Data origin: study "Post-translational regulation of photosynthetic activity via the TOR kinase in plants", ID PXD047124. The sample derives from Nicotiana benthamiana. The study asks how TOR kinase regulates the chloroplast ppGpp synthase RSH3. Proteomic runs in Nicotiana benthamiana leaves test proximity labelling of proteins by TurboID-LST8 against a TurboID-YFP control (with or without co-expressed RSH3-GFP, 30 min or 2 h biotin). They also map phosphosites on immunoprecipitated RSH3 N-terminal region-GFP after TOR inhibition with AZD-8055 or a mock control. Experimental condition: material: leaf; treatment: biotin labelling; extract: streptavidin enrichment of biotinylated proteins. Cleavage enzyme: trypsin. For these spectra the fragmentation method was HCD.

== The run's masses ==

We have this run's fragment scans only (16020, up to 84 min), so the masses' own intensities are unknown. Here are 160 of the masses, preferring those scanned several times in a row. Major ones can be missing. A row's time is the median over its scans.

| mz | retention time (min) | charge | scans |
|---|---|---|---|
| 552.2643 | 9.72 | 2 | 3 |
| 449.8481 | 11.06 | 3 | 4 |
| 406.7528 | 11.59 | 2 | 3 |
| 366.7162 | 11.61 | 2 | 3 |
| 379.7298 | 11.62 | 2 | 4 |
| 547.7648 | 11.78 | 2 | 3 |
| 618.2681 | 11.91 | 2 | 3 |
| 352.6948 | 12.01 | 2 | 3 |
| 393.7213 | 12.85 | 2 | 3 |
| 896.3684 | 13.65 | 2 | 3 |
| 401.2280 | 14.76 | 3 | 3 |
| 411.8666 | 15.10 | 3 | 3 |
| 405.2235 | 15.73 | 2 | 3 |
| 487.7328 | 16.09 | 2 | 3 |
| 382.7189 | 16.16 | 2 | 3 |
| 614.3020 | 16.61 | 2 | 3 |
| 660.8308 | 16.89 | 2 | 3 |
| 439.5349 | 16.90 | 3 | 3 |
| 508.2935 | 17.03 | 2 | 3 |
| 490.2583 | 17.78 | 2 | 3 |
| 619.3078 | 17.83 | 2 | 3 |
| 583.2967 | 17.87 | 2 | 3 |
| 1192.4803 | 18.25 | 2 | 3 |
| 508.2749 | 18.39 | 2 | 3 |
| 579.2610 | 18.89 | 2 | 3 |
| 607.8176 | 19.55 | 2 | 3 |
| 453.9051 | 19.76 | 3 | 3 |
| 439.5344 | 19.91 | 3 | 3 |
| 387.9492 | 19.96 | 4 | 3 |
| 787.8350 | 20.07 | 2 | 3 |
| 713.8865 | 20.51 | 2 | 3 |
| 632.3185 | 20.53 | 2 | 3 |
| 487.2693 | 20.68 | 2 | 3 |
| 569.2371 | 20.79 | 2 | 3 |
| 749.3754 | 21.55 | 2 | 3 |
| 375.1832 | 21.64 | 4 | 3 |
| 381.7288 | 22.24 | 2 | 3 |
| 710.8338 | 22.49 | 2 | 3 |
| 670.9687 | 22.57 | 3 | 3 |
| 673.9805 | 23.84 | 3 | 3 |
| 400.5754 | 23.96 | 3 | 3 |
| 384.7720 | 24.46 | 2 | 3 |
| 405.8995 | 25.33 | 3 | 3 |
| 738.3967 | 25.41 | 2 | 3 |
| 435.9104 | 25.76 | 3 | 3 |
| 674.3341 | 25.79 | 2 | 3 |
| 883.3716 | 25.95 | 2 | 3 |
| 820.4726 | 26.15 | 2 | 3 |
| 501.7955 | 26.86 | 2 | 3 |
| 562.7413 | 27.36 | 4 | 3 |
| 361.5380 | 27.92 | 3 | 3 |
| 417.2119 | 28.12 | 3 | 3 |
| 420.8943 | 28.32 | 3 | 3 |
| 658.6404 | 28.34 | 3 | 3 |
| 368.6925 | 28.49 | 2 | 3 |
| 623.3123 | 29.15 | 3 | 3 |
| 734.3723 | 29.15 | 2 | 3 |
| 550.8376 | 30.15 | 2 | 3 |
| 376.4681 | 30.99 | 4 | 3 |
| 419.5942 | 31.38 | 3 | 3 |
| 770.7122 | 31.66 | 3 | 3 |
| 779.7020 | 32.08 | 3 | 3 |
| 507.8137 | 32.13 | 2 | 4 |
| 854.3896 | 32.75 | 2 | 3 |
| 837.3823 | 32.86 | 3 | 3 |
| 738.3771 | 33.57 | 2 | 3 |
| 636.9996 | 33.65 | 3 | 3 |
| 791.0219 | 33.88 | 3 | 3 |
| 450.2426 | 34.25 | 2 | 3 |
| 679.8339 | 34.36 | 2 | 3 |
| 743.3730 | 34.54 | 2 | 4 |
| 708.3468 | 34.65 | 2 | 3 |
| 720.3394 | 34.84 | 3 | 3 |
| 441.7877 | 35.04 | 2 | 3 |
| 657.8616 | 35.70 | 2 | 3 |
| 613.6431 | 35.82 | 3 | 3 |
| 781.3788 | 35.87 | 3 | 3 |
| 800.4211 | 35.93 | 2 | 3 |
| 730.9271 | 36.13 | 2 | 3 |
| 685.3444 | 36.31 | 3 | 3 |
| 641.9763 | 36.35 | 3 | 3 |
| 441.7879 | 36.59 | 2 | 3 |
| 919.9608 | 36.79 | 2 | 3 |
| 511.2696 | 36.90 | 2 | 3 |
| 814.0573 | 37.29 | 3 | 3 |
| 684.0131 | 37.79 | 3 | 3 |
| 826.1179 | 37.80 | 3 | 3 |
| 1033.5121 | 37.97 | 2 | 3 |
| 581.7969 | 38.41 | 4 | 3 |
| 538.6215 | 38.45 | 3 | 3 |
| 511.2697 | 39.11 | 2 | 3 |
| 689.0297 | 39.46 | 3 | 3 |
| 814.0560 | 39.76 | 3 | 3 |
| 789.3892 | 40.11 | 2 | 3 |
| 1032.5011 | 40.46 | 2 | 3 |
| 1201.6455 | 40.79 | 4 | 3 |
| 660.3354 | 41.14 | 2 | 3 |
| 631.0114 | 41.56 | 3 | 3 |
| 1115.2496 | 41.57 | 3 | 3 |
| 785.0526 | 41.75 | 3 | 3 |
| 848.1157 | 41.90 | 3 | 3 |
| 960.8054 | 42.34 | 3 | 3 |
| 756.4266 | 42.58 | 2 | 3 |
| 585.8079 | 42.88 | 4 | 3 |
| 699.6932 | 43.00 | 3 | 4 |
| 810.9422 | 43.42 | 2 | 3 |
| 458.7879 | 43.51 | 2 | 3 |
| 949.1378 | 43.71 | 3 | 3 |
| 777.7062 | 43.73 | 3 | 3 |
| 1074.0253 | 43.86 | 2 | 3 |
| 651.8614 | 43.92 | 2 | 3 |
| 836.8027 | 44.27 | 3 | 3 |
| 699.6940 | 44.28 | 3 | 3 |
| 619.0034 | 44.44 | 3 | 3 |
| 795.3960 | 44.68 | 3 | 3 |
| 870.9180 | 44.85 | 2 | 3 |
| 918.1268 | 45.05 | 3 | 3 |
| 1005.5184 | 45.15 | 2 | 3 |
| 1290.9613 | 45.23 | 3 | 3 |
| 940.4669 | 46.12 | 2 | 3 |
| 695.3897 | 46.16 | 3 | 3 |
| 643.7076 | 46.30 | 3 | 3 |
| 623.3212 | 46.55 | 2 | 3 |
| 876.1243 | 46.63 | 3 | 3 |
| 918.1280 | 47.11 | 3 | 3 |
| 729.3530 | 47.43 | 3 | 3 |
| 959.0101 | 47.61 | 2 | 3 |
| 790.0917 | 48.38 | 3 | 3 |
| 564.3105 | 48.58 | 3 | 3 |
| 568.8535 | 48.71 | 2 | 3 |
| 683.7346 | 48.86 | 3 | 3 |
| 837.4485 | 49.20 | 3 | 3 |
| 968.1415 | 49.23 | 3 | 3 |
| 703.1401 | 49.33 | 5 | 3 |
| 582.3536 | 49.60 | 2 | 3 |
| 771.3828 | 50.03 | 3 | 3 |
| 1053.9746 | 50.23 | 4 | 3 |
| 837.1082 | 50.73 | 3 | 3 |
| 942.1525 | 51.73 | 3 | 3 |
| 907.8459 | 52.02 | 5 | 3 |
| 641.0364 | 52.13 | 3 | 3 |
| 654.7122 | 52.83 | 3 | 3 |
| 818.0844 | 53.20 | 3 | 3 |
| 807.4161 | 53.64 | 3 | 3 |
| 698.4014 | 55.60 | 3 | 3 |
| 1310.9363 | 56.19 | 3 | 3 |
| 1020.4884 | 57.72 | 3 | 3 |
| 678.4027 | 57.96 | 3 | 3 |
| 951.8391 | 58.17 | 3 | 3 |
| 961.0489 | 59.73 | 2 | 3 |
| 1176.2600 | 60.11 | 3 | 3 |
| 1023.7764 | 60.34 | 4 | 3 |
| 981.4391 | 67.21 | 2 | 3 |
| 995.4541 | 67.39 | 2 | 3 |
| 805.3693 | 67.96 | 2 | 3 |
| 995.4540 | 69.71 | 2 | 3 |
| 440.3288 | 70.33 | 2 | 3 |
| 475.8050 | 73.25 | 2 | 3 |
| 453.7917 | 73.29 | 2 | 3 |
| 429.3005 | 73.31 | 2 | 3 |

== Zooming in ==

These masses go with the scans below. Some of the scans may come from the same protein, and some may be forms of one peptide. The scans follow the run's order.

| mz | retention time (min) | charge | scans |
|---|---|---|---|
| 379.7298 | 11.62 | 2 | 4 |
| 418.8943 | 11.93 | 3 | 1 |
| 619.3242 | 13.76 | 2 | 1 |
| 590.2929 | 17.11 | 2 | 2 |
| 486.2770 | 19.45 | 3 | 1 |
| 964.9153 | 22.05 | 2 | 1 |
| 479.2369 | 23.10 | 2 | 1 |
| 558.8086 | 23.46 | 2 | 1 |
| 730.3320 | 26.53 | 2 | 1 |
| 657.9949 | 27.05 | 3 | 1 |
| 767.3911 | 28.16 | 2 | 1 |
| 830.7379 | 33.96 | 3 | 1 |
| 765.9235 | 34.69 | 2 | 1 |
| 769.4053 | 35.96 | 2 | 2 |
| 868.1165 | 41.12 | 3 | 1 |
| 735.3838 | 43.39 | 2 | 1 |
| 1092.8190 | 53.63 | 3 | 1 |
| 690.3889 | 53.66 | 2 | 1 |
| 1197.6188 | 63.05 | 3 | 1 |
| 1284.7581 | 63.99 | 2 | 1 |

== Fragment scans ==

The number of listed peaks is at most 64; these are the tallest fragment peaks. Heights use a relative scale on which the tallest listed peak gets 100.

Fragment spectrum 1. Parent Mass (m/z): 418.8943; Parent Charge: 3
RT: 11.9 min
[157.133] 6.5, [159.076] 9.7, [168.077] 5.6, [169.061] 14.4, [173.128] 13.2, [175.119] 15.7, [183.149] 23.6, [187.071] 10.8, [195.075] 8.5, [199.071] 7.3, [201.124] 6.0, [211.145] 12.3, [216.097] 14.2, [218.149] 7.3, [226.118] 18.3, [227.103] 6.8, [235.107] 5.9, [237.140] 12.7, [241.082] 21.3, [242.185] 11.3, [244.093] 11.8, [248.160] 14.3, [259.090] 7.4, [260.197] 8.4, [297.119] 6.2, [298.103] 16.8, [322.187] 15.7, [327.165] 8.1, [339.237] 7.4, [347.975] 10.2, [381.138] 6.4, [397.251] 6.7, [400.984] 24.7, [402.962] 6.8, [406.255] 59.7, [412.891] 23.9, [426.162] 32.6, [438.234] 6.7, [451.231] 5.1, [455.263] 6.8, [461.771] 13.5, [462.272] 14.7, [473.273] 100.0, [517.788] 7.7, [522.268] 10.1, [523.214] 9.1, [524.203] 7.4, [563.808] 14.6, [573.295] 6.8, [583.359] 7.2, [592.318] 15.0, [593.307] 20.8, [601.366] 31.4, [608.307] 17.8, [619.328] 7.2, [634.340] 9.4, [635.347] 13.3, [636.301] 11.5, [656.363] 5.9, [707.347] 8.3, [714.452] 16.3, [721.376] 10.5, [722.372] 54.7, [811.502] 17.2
Assignments: 248.160 = y2; 473.273 = y4; 237.140 = y4^2; 601.366 = y5; 714.452 = y6; 811.502 = y7; 406.255 = y7^2; 563.808 = y10^2; 455.263 = y4-H2O; 583.359 = y5-H2O; 397.251 = y7-H2O^2; 461.771 = y8-H2O^2; 168.077 = b2-H2O; 169.061 = b2-NH3; 297.119 = b3-H2O; 298.103 = b3-NH3; 426.162 = b4-H2O; 523.214 = b5-H2O; 524.203 = b5-NH3; 636.301 = b6-H2O; 412.891 = precursor-H2O^3; 159.076 = int(GE-CO); 183.149 = int(PL-CO); 187.071 = int(GE); 211.145 = int(PL); 226.118 = int(PQ); 227.103 = int(EP); 241.082 = int(EE-H2O); 242.185 = int(LK); 259.090 = int(EE); 327.165 = int(PQT); 339.237 = int(PLK); 462.272 = y8-H2O^2 isotope
Best candidate: QGEEPLKPQTK
P(correct): 0.99
Could also be: none
Protein: Protein NOI4-like (LOC107803671, A0A1S4B268, Nicotiana tabacum)

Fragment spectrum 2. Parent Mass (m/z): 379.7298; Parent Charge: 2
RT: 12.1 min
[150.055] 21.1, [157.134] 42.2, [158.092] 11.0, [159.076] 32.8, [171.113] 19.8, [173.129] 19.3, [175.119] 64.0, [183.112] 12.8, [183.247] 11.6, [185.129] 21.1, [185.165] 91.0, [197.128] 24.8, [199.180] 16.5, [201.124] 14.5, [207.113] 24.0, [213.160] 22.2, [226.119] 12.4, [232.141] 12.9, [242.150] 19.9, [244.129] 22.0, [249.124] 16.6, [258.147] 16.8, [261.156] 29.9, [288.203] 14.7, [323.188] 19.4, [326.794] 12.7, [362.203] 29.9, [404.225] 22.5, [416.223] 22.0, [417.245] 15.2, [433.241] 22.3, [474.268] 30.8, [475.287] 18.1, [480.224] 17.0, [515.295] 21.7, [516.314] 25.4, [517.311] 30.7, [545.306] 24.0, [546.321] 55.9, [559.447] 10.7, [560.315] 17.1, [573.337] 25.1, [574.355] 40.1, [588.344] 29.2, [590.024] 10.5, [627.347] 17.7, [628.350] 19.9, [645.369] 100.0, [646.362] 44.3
Assignments: 175.119 = y1; 517.311 = y4; 588.344 = y5; 645.369 = y6; 323.188 = y6^2; 171.113 = b2; 242.150 = b3; 158.092 = y1-NH3; 628.350 = y6-NH3
Best candidate: LGADKVR
P(correct): 0.60
Could also be: something else - 0.40
Protein: Bifunctional ligase/repressor BirA (birA, P06709, Escherichia coli), a common contaminant, if the peptide is right

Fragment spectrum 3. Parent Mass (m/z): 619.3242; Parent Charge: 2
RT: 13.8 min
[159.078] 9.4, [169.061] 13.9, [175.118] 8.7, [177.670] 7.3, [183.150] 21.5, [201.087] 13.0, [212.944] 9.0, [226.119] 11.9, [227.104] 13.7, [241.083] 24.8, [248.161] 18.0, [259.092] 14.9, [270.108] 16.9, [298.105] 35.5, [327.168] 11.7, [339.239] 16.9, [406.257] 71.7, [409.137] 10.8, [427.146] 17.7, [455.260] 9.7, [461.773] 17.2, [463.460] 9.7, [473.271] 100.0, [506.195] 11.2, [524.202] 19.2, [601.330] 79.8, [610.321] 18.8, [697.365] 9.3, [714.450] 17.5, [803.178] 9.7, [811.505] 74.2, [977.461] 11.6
Against scan 1, this peptide measures about 17.03 Da lighter. Recurring here: scan 1's y2, y4, y6, y7 and y7^2.
Assignments: 248.161 = y2; 473.271 = y4; 714.450 = y6; 811.505 = y7; 406.257 = y7^2; 169.061 = b2; 298.105 = b3; 427.146 = b4; 524.202 = b5; 455.260 = y4-H2O; 461.773 = y8-H2O^2; 409.137 = b4-H2O; 506.195 = b5-H2O; 270.108 = a3; 610.321 = precursor-H2O^2; 226.119 = int(PQ); 227.104 = int(EP); 241.083 = int(EE-H2O); 259.092 = int(EE); 327.168 = int(PQT); 339.239 = int(PLK)
Best candidate: [-17.0265]-QGEEPLKPQTK
P(correct): 0.99
Could also be: none
Protein: Protein NOI4-like (LOC107803671, A0A1S4B268, Nicotiana tabacum)

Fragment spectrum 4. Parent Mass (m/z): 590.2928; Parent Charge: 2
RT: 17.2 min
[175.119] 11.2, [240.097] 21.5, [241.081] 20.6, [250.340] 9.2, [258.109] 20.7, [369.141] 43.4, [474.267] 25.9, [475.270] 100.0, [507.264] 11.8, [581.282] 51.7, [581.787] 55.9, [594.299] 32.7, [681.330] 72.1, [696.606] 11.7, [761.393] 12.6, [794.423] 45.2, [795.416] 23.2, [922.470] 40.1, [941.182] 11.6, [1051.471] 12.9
Assignments: 175.119 = y1; 507.264 = y4; 594.299 = y5; 681.330 = y6; 794.423 = y7; 922.470 = y8; 258.109 = b2; 240.097 = b2-H2O; 241.081 = b2-NH3; 369.141 = b3-NH3; 581.282 = precursor-H2O^2; 581.787 = precursor-H2O^2 isotope
Best candidate: QEQLSSQFGR
P(correct): 0.99
Could also be: none
Protein: Eukaryotic translation initiation factor isoform 4G-1-like isoform X2 (LOC104244756, A0A1U7YI86, Nicotiana sylvestris)

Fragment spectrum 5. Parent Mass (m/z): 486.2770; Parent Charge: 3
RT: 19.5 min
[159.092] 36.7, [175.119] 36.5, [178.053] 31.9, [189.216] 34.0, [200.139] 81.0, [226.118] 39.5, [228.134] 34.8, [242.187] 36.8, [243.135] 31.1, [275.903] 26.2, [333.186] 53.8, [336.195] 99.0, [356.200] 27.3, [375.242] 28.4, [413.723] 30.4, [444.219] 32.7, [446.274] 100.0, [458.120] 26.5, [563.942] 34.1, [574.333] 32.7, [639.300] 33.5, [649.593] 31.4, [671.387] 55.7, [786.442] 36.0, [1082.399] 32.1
Assignments: 175.119 = y1; 333.186 = y3; 446.274 = y4; 574.333 = y5; 671.387 = y6; 336.195 = y6^2; 242.187 = b2; 786.442 = b7; 226.118 = int(PQ); 243.135 = int(EL)
Best candidate: LKELSTNPQLASR
P(correct): 0.99
Could also be: none
Protein: a variant or close relative of Eukaryotic translation initiation factor isoform 4G-1-like isoform X2 (LOC104244756, A0A1U7YI86, Nicotiana sylvestris)

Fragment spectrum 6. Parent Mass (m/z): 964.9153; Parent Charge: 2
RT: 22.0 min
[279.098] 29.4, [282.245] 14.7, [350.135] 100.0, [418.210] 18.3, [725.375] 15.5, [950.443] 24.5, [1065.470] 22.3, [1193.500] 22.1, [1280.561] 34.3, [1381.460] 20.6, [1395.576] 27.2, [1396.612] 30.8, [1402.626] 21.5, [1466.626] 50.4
Assignments: 418.210 = y3; 950.443 = y8; 1065.470 = y9; 1193.500 = y10; 1280.561 = y11; 1395.576 = y12; 1466.626 = y13; 279.098 = b2; 350.135 = b3; 1402.626 = y13-CH4SO
Best candidate: YDALADSQDNTM[+15.9949]GLENR
P(correct): 0.99
Could also be: none
Protein: Probable nucleolar protein 5-2 (LOC104220418, A0A1U7VTB3, Nicotiana sylvestris)

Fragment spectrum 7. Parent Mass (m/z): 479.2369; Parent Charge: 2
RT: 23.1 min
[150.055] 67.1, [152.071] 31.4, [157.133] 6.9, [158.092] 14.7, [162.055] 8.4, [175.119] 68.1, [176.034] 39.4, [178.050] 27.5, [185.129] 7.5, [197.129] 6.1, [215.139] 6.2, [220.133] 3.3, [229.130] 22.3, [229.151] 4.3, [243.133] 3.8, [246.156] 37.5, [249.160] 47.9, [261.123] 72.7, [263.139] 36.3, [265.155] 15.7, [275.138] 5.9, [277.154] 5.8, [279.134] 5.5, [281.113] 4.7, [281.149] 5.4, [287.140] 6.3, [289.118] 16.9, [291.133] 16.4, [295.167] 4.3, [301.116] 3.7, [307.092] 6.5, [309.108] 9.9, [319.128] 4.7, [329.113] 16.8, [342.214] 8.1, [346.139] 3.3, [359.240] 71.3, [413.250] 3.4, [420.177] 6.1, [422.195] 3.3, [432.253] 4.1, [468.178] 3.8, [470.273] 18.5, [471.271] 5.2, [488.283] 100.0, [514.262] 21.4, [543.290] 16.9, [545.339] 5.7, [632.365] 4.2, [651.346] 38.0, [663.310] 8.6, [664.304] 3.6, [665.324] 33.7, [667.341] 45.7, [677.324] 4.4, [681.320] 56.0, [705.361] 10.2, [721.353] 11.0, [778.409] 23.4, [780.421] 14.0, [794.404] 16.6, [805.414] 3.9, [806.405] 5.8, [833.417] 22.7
Assignments: no ion series assigned
Best candidate: unknown

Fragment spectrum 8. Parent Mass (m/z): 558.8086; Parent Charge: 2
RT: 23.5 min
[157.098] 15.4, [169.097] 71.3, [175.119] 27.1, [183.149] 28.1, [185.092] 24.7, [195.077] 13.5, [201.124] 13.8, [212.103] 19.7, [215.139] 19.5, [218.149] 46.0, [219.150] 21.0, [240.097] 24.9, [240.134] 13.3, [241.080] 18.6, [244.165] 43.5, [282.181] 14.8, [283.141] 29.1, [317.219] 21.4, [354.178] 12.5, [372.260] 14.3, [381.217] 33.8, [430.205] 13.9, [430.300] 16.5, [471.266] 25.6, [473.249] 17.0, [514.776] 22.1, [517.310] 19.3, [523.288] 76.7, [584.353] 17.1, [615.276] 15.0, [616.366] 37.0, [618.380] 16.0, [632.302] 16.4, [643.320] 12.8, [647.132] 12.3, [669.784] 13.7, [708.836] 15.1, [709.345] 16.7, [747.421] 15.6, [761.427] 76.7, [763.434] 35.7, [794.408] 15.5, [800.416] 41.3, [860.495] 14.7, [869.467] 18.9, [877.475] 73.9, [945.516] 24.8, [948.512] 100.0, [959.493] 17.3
Assignments: 218.149 = y2; 317.219 = y3; 430.300 = y4; 616.366 = y6; 763.434 = y7; 877.475 = y8; 948.512 = y9; 523.288 = y10^2; 169.097 = b2; 240.134 = b3; 354.178 = b4; 201.124 = y2-NH3; 514.776 = y10-NH3^2; 283.141 = int(PAN); 430.205 = int(PANF)
Best candidate: APANFGEIVAK
P(correct): 0.99
Could also be: none
Protein: Eukaryotic translation initiation factor isoform 4G-1-like isoform X2 (LOC104244756, A0A1U7YI86, Nicotiana sylvestris)

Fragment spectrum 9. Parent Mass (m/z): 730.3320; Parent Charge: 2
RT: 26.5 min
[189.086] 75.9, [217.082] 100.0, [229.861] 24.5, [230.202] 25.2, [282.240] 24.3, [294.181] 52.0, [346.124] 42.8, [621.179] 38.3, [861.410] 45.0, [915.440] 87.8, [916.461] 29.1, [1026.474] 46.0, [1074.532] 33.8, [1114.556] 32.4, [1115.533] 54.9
Assignments: 294.181 = y2; 915.440 = y7; 217.082 = b2; 346.124 = b3; 1026.474 = y8-NH3; 189.086 = a2
Best candidate: SEEAQTEDYLFK
P(correct): 0.90
Could also be: none
Protein: Ras-related protein RABA5a-like (LOC104225420, A0A1U7WE30, Nicotiana sylvestris)

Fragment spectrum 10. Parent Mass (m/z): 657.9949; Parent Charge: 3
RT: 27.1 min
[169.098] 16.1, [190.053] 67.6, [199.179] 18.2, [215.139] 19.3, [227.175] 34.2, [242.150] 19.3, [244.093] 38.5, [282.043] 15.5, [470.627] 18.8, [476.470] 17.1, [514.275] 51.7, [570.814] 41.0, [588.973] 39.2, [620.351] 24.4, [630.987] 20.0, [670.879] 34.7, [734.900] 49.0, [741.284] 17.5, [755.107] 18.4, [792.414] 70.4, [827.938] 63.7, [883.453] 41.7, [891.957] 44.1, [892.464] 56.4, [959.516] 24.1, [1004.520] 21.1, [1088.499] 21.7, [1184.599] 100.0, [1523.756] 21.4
Assignments: 514.275 = y11^2; 570.814 = y12^2; 620.351 = y13^2; 670.879 = y14^2; 734.900 = y15^2; 792.414 = y16^2; 827.938 = y17^2; 891.957 = y18^2; 190.053 = b1; 883.453 = y18-NH3^2; 244.093 = int(DQ); 892.464 = y18^2 isotope
Best candidate: [+42.0106]-M[+15.9949]QADQTVISLRPGGGGGNR
P(correct): 0.90
Could also be: none
Protein: Eukaryotic translation initiation factor isoform 4G-1-like isoform X2 (LOC104244756, A0A1U7YI86, Nicotiana sylvestris)

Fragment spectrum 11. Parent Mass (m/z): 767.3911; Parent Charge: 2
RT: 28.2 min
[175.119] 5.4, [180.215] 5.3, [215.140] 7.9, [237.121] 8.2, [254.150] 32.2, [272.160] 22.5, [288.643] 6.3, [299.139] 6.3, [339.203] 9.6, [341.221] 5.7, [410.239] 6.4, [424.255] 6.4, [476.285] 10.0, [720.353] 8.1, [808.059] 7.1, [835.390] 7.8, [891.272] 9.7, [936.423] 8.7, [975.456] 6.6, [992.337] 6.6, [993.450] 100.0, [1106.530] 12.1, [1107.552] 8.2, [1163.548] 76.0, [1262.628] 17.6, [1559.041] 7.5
Assignments: 175.119 = y1; 476.285 = y4; 720.353 = y6; 835.390 = y7; 936.423 = y8; 993.450 = y9; 1106.530 = y10; 1163.548 = y11; 1262.628 = y12; 272.160 = b3; 975.456 = y9-H2O; 254.150 = b3-H2O; 410.239 = b5-H2O; 215.140 = int(LT)
Best candidate: ASIVGIGTDEDSLTR
P(correct): 0.99
Could also be: none
Protein: Annexin (LOC104221734, A0A1U7W925, Nicotiana sylvestris)

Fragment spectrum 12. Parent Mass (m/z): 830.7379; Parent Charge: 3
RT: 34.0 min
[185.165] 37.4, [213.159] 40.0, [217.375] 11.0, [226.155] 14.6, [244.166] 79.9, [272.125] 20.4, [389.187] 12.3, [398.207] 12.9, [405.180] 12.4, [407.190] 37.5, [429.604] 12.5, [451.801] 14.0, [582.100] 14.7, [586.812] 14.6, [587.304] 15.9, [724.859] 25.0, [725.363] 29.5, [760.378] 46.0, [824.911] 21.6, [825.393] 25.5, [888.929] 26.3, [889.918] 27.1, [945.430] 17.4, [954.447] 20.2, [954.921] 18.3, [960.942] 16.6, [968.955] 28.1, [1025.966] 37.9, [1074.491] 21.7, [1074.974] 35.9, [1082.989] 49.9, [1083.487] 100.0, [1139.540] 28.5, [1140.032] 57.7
Assignments: 586.812 = y10^2; 724.859 = y12^2; 760.378 = y13^2; 824.911 = y14^2; 888.929 = y15^2; 968.955 = y16^2; 1025.966 = y17^2; 1082.989 = y18^2; 1139.540 = y19^2; 213.159 = b2; 1074.491 = y18-NH3^2; 825.393 = b7-NH3; 954.447 = b8-NH3; 185.165 = a2; 405.180 = int(AFEG); 725.363 = y12^2 isotope; 1083.487 = y18^2 isotope; 1140.032 = y19^2 isotope
Best candidate: VLLNNC[+57.0215]QEAFEGADQLREEVR
P(correct): 0.90
Could also be: none
Protein: Eukaryotic translation initiation factor isoform 4G-1-like isoform X2 (LOC104244756, A0A1U7YI86, Nicotiana sylvestris)

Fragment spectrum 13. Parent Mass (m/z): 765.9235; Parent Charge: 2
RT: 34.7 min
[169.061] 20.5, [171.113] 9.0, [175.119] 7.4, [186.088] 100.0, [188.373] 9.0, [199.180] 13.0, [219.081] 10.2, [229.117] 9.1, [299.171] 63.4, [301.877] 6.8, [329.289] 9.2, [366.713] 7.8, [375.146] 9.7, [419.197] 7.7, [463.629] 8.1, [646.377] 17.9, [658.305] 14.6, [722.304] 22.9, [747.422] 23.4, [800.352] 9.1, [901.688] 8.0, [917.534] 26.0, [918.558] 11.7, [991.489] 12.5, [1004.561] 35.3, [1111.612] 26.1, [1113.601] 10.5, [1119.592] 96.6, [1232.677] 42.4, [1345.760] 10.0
Assignments: 646.377 = y6; 747.422 = y7; 917.534 = y9; 1004.561 = y10; 1119.592 = y11; 1232.677 = y12; 1345.760 = y13; 186.088 = b2; 299.171 = b3; 169.061 = b2-NH3; 171.113 = int(GI); 229.117 = int(ID)
Best candidate: GQLIDSGITSADILK
P(correct): 0.99
Could also be: none
Protein: Eukaryotic translation initiation factor isoform 4G-1-like isoform X2 (LOC104244756, A0A1U7YI86, Nicotiana sylvestris)

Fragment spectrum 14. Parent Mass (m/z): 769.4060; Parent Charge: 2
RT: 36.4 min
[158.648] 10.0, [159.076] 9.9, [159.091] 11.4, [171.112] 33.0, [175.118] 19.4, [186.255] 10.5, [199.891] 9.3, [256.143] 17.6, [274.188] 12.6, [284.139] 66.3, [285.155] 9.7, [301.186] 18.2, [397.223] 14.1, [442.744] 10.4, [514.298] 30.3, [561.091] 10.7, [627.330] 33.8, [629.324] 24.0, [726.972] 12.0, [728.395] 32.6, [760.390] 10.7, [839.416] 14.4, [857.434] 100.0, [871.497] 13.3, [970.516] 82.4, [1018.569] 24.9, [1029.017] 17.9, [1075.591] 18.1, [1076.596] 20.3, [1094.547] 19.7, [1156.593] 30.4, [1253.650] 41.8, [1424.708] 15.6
Assignments: 301.186 = y3; 514.298 = y6; 629.324 = y7; 728.395 = y8; 857.434 = y9; 970.516 = y10; 1156.593 = y11; 1253.650 = y12; 627.330 = y12^2; 171.112 = b2; 285.155 = b3; 839.416 = y9-H2O; 760.390 = precursor-H2O^2; 256.143 = int(PW-CO); 284.139 = int(PW); 397.223 = int(PWI); 159.091 = imm(W)
Best candidate: GLNPWIEVDGGVGPK
P(correct): 0.99
Could also be: none
Protein: ribulose-phosphate 3-epimerase (LOC104244652, A0A1U7Y5L6, Nicotiana sylvestris)

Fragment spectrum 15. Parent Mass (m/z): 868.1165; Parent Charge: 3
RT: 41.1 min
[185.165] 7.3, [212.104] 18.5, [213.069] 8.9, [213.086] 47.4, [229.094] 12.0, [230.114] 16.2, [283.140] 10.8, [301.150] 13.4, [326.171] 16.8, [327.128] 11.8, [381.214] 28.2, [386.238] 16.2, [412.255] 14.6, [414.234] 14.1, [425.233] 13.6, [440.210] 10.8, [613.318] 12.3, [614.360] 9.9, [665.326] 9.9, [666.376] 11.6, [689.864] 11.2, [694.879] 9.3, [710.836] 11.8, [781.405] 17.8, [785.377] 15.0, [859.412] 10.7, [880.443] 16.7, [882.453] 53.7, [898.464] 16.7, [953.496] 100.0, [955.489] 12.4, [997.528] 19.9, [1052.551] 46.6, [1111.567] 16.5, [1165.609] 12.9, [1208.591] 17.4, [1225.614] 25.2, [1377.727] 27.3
Assignments: 381.214 = y3; 666.376 = y6; 781.405 = y7; 882.453 = y8; 953.496 = y9; 1052.551 = y10; 1377.727 = y13; 230.114 = b3; 301.150 = b4; 414.234 = b5; 785.377 = b8; 898.464 = b9; 997.528 = b10; 1111.567 = b11; 1225.614 = b12; 212.104 = b3-H2O; 283.140 = b4-H2O; 880.443 = b9-H2O; 1208.591 = b12-NH3; 386.238 = a5; 213.086 = int(PD); 229.094 = int(NN); 326.171 = int(PDL); 327.128 = int(NPD); 440.210 = int(NPDL)
Best candidate: AGTAIGQE[+57.0215]LVNNPDLVATDATISFK
P(correct): 0.70
Could also be: something else - 0.30
Protein: Acidic endochitinase Q (P17514, Nicotiana tabacum), if the peptide is right

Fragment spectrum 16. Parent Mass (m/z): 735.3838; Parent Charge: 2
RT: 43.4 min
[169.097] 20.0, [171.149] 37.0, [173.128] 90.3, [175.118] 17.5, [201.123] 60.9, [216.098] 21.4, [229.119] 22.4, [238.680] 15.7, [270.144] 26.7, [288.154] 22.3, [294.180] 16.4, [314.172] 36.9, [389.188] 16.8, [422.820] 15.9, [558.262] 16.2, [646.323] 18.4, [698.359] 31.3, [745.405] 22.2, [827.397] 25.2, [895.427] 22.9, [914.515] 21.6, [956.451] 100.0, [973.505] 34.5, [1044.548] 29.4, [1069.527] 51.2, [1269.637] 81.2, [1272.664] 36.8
Assignments: 175.118 = y1; 698.359 = y5; 827.397 = y6; 956.451 = y7; 1069.527 = y8; 1269.637 = y10; 201.123 = b2; 288.154 = b3; 270.144 = b3-H2O; 173.128 = a2
Best candidate: TVSLLEEYFNVR
P(correct): 0.99
Could also be: none
Protein: Eukaryotic translation initiation factor isoform 4G-1-like isoform X2 (LOC104244756, A0A1U7YI86, Nicotiana sylvestris)

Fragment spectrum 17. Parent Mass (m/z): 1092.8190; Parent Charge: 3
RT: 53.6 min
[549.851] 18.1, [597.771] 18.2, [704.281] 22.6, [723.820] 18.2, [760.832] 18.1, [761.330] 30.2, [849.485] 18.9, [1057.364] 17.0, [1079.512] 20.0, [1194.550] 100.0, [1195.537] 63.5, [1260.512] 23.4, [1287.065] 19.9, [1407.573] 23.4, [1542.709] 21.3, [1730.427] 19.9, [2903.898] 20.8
Assignments: 1194.550 = y12; 597.771 = y12^2; 1542.709 = y15; 1260.512 = b11; 1407.573 = b12
Best candidate: C[+57.0215]PANGFYTYDAFIAAANSFPGFGTTGDDTAR isolated at M+1
P(correct): 0.60
Could also be: something else - 0.40
Protein: Acidic endochitinase Q (P17514, Nicotiana tabacum), if the peptide is right

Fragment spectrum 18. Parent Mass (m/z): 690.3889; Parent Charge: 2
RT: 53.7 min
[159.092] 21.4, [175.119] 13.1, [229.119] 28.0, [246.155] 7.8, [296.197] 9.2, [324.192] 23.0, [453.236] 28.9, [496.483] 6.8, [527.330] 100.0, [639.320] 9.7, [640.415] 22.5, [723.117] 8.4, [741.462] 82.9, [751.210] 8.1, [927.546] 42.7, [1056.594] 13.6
Assignments: 175.119 = y1; 246.155 = y2; 527.330 = y5; 640.415 = y6; 741.462 = y7; 927.546 = y8; 1056.594 = y9; 324.192 = b3; 453.236 = b4; 639.320 = b5; 296.197 = a3; 229.119 = int(VE); 159.092 = imm(W)
Best candidate: [-17.0265]-QLVEWTLPALAR
P(correct): 0.99
Could also be: none
Protein: glucan endo-1,3-beta-D-glucosidase (LOC104218537, A0A1U7VY96, Nicotiana sylvestris)

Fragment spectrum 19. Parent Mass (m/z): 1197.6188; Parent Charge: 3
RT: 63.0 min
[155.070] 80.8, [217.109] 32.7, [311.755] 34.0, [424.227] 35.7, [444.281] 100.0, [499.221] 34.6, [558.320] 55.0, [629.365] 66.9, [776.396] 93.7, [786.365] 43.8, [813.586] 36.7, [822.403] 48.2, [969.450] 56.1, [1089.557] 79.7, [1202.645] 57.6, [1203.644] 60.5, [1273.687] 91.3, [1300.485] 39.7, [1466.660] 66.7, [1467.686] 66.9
Assignments: 444.281 = y4; 558.320 = y5; 629.365 = y6; 776.396 = y7; 1089.557 = y10; 1202.645 = y11; 1273.687 = y12; 822.403 = b7; 969.450 = b8; 1466.660 = b13; 1203.644 = y11 isotope
Best candidate: ELLSSYEFPGDDIPIISGSALLALEALM[+15.9949]ANPSIK
P(correct): 0.90
Could also be: none
Protein: Elongation factor TuA, chloroplastic (TUFA, Q40450, Nicotiana sylvestris)

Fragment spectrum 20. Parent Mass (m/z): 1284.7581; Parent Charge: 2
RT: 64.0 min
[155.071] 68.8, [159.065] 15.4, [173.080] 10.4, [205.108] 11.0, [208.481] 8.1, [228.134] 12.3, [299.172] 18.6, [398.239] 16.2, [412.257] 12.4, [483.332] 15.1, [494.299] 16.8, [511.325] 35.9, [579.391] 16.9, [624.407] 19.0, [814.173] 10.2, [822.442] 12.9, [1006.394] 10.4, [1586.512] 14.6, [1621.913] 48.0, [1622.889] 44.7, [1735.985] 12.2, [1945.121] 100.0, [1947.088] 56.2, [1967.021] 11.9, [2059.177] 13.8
Assignments: 822.442 = y7; 1621.913 = y14; 1945.121 = y17; 412.257 = b4; 511.325 = b5; 624.407 = b6; 494.299 = b5-NH3; 483.332 = a5; 228.134 = int(QV); 299.172 = int(GIQ); 398.239 = int(GIQV)
Best candidate: LGIQVLPILPITEVLFSDVQFVK
P(correct): 0.60
Could also be: something else - 0.40
Protein: glucan endo-1,3-beta-D-glucosidase (LOC104218537, A0A1U7VY96, Nicotiana sylvestris), if the peptide is right

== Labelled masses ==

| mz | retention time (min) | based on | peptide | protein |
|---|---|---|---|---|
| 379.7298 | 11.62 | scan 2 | LGADKVR (uncertain) | birA of Escherichia coli, a contaminant, if the peptide is right |
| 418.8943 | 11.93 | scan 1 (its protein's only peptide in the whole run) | QGEEPLKPQTK | Protein NOI4-like (A0A1S4B268) (rests on one peptide) |
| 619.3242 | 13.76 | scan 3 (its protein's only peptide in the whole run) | [-17.0265]-QGEEPLKPQTK | Protein NOI4-like (A0A1S4B268) (rests on one peptide) |
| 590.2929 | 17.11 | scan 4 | QEQLSSQFGR | Eukaryotic translation initiation factor isoform 4G-1-like isoform X2 (A0A1U7YI86) |
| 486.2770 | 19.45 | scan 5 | LKELSTNPQLASR | a variant or close relative of Eukaryotic translation initiation factor isoform 4G-1-like isoform X2 (A0A1U7YI86) |
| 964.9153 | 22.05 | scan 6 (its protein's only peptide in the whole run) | YDALADSQDNTM[+15.9949]GLENR | Probable nucleolar protein 5-2 (A0A1U7VTB3) (rests on one peptide) |
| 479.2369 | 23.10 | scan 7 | unlabelled | - |
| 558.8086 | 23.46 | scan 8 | APANFGEIVAK | Eukaryotic translation initiation factor isoform 4G-1-like isoform X2 (A0A1U7YI86) |
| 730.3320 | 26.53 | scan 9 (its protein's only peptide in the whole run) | SEEAQTEDYLFK | Ras-related protein RABA5a-like (A0A1U7WE30) (rests on one peptide) |
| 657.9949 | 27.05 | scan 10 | [+42.0106]-M[+15.9949]QADQTVISLRPGGGGGNR | Eukaryotic translation initiation factor isoform 4G-1-like isoform X2 (A0A1U7YI86) |
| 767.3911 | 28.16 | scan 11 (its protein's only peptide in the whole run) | ASIVGIGTDEDSLTR | Annexin (A0A1U7W925) (rests on one peptide) |
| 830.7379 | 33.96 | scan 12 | VLLNNC[+57.0215]QEAFEGADQLREEVR | Eukaryotic translation initiation factor isoform 4G-1-like isoform X2 (A0A1U7YI86) |
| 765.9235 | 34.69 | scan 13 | GQLIDSGITSADILK | Eukaryotic translation initiation factor isoform 4G-1-like isoform X2 (A0A1U7YI86) |
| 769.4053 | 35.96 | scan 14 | GLNPWIEVDGGVGPK | ribulose-phosphate 3-epimerase (A0A1U7Y5L6) |
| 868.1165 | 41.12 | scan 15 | AGTAIGQE[+57.0215]LVNNPDLVATDATISFK (uncertain) | Acidic endochitinase Q (P17514), if the peptide is right |
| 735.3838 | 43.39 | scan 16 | TVSLLEEYFNVR | Eukaryotic translation initiation factor isoform 4G-1-like isoform X2 (A0A1U7YI86) |
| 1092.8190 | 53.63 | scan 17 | C[+57.0215]PANGFYTYDAFIAAANSFPGFGTTGDDTAR isolated at M+1 (uncertain) | Acidic endochitinase Q (P17514), if the peptide is right |
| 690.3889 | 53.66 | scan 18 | [-17.0265]-QLVEWTLPALAR | glucan endo-1,3-beta-D-glucosidase (A0A1U7VY96) |
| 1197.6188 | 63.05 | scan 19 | ELLSSYEFPGDDIPIISGSALLALEALM[+15.9949]ANPSIK | TUFA |
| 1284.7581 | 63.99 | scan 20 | LGIQVLPILPITEVLFSDVQFVK (uncertain) | glucan endo-1,3-beta-D-glucosidase (A0A1U7VY96), if the peptide is right |

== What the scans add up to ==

- Scans 4, 5, 8, 10, 12, 13 and 16: 7 peptides of Eukaryotic translation initiation factor isoform 4G-1-like isoform X2 (LOC104244756, A0A1U7YI86, Nicotiana sylvestris) or of its close relatives.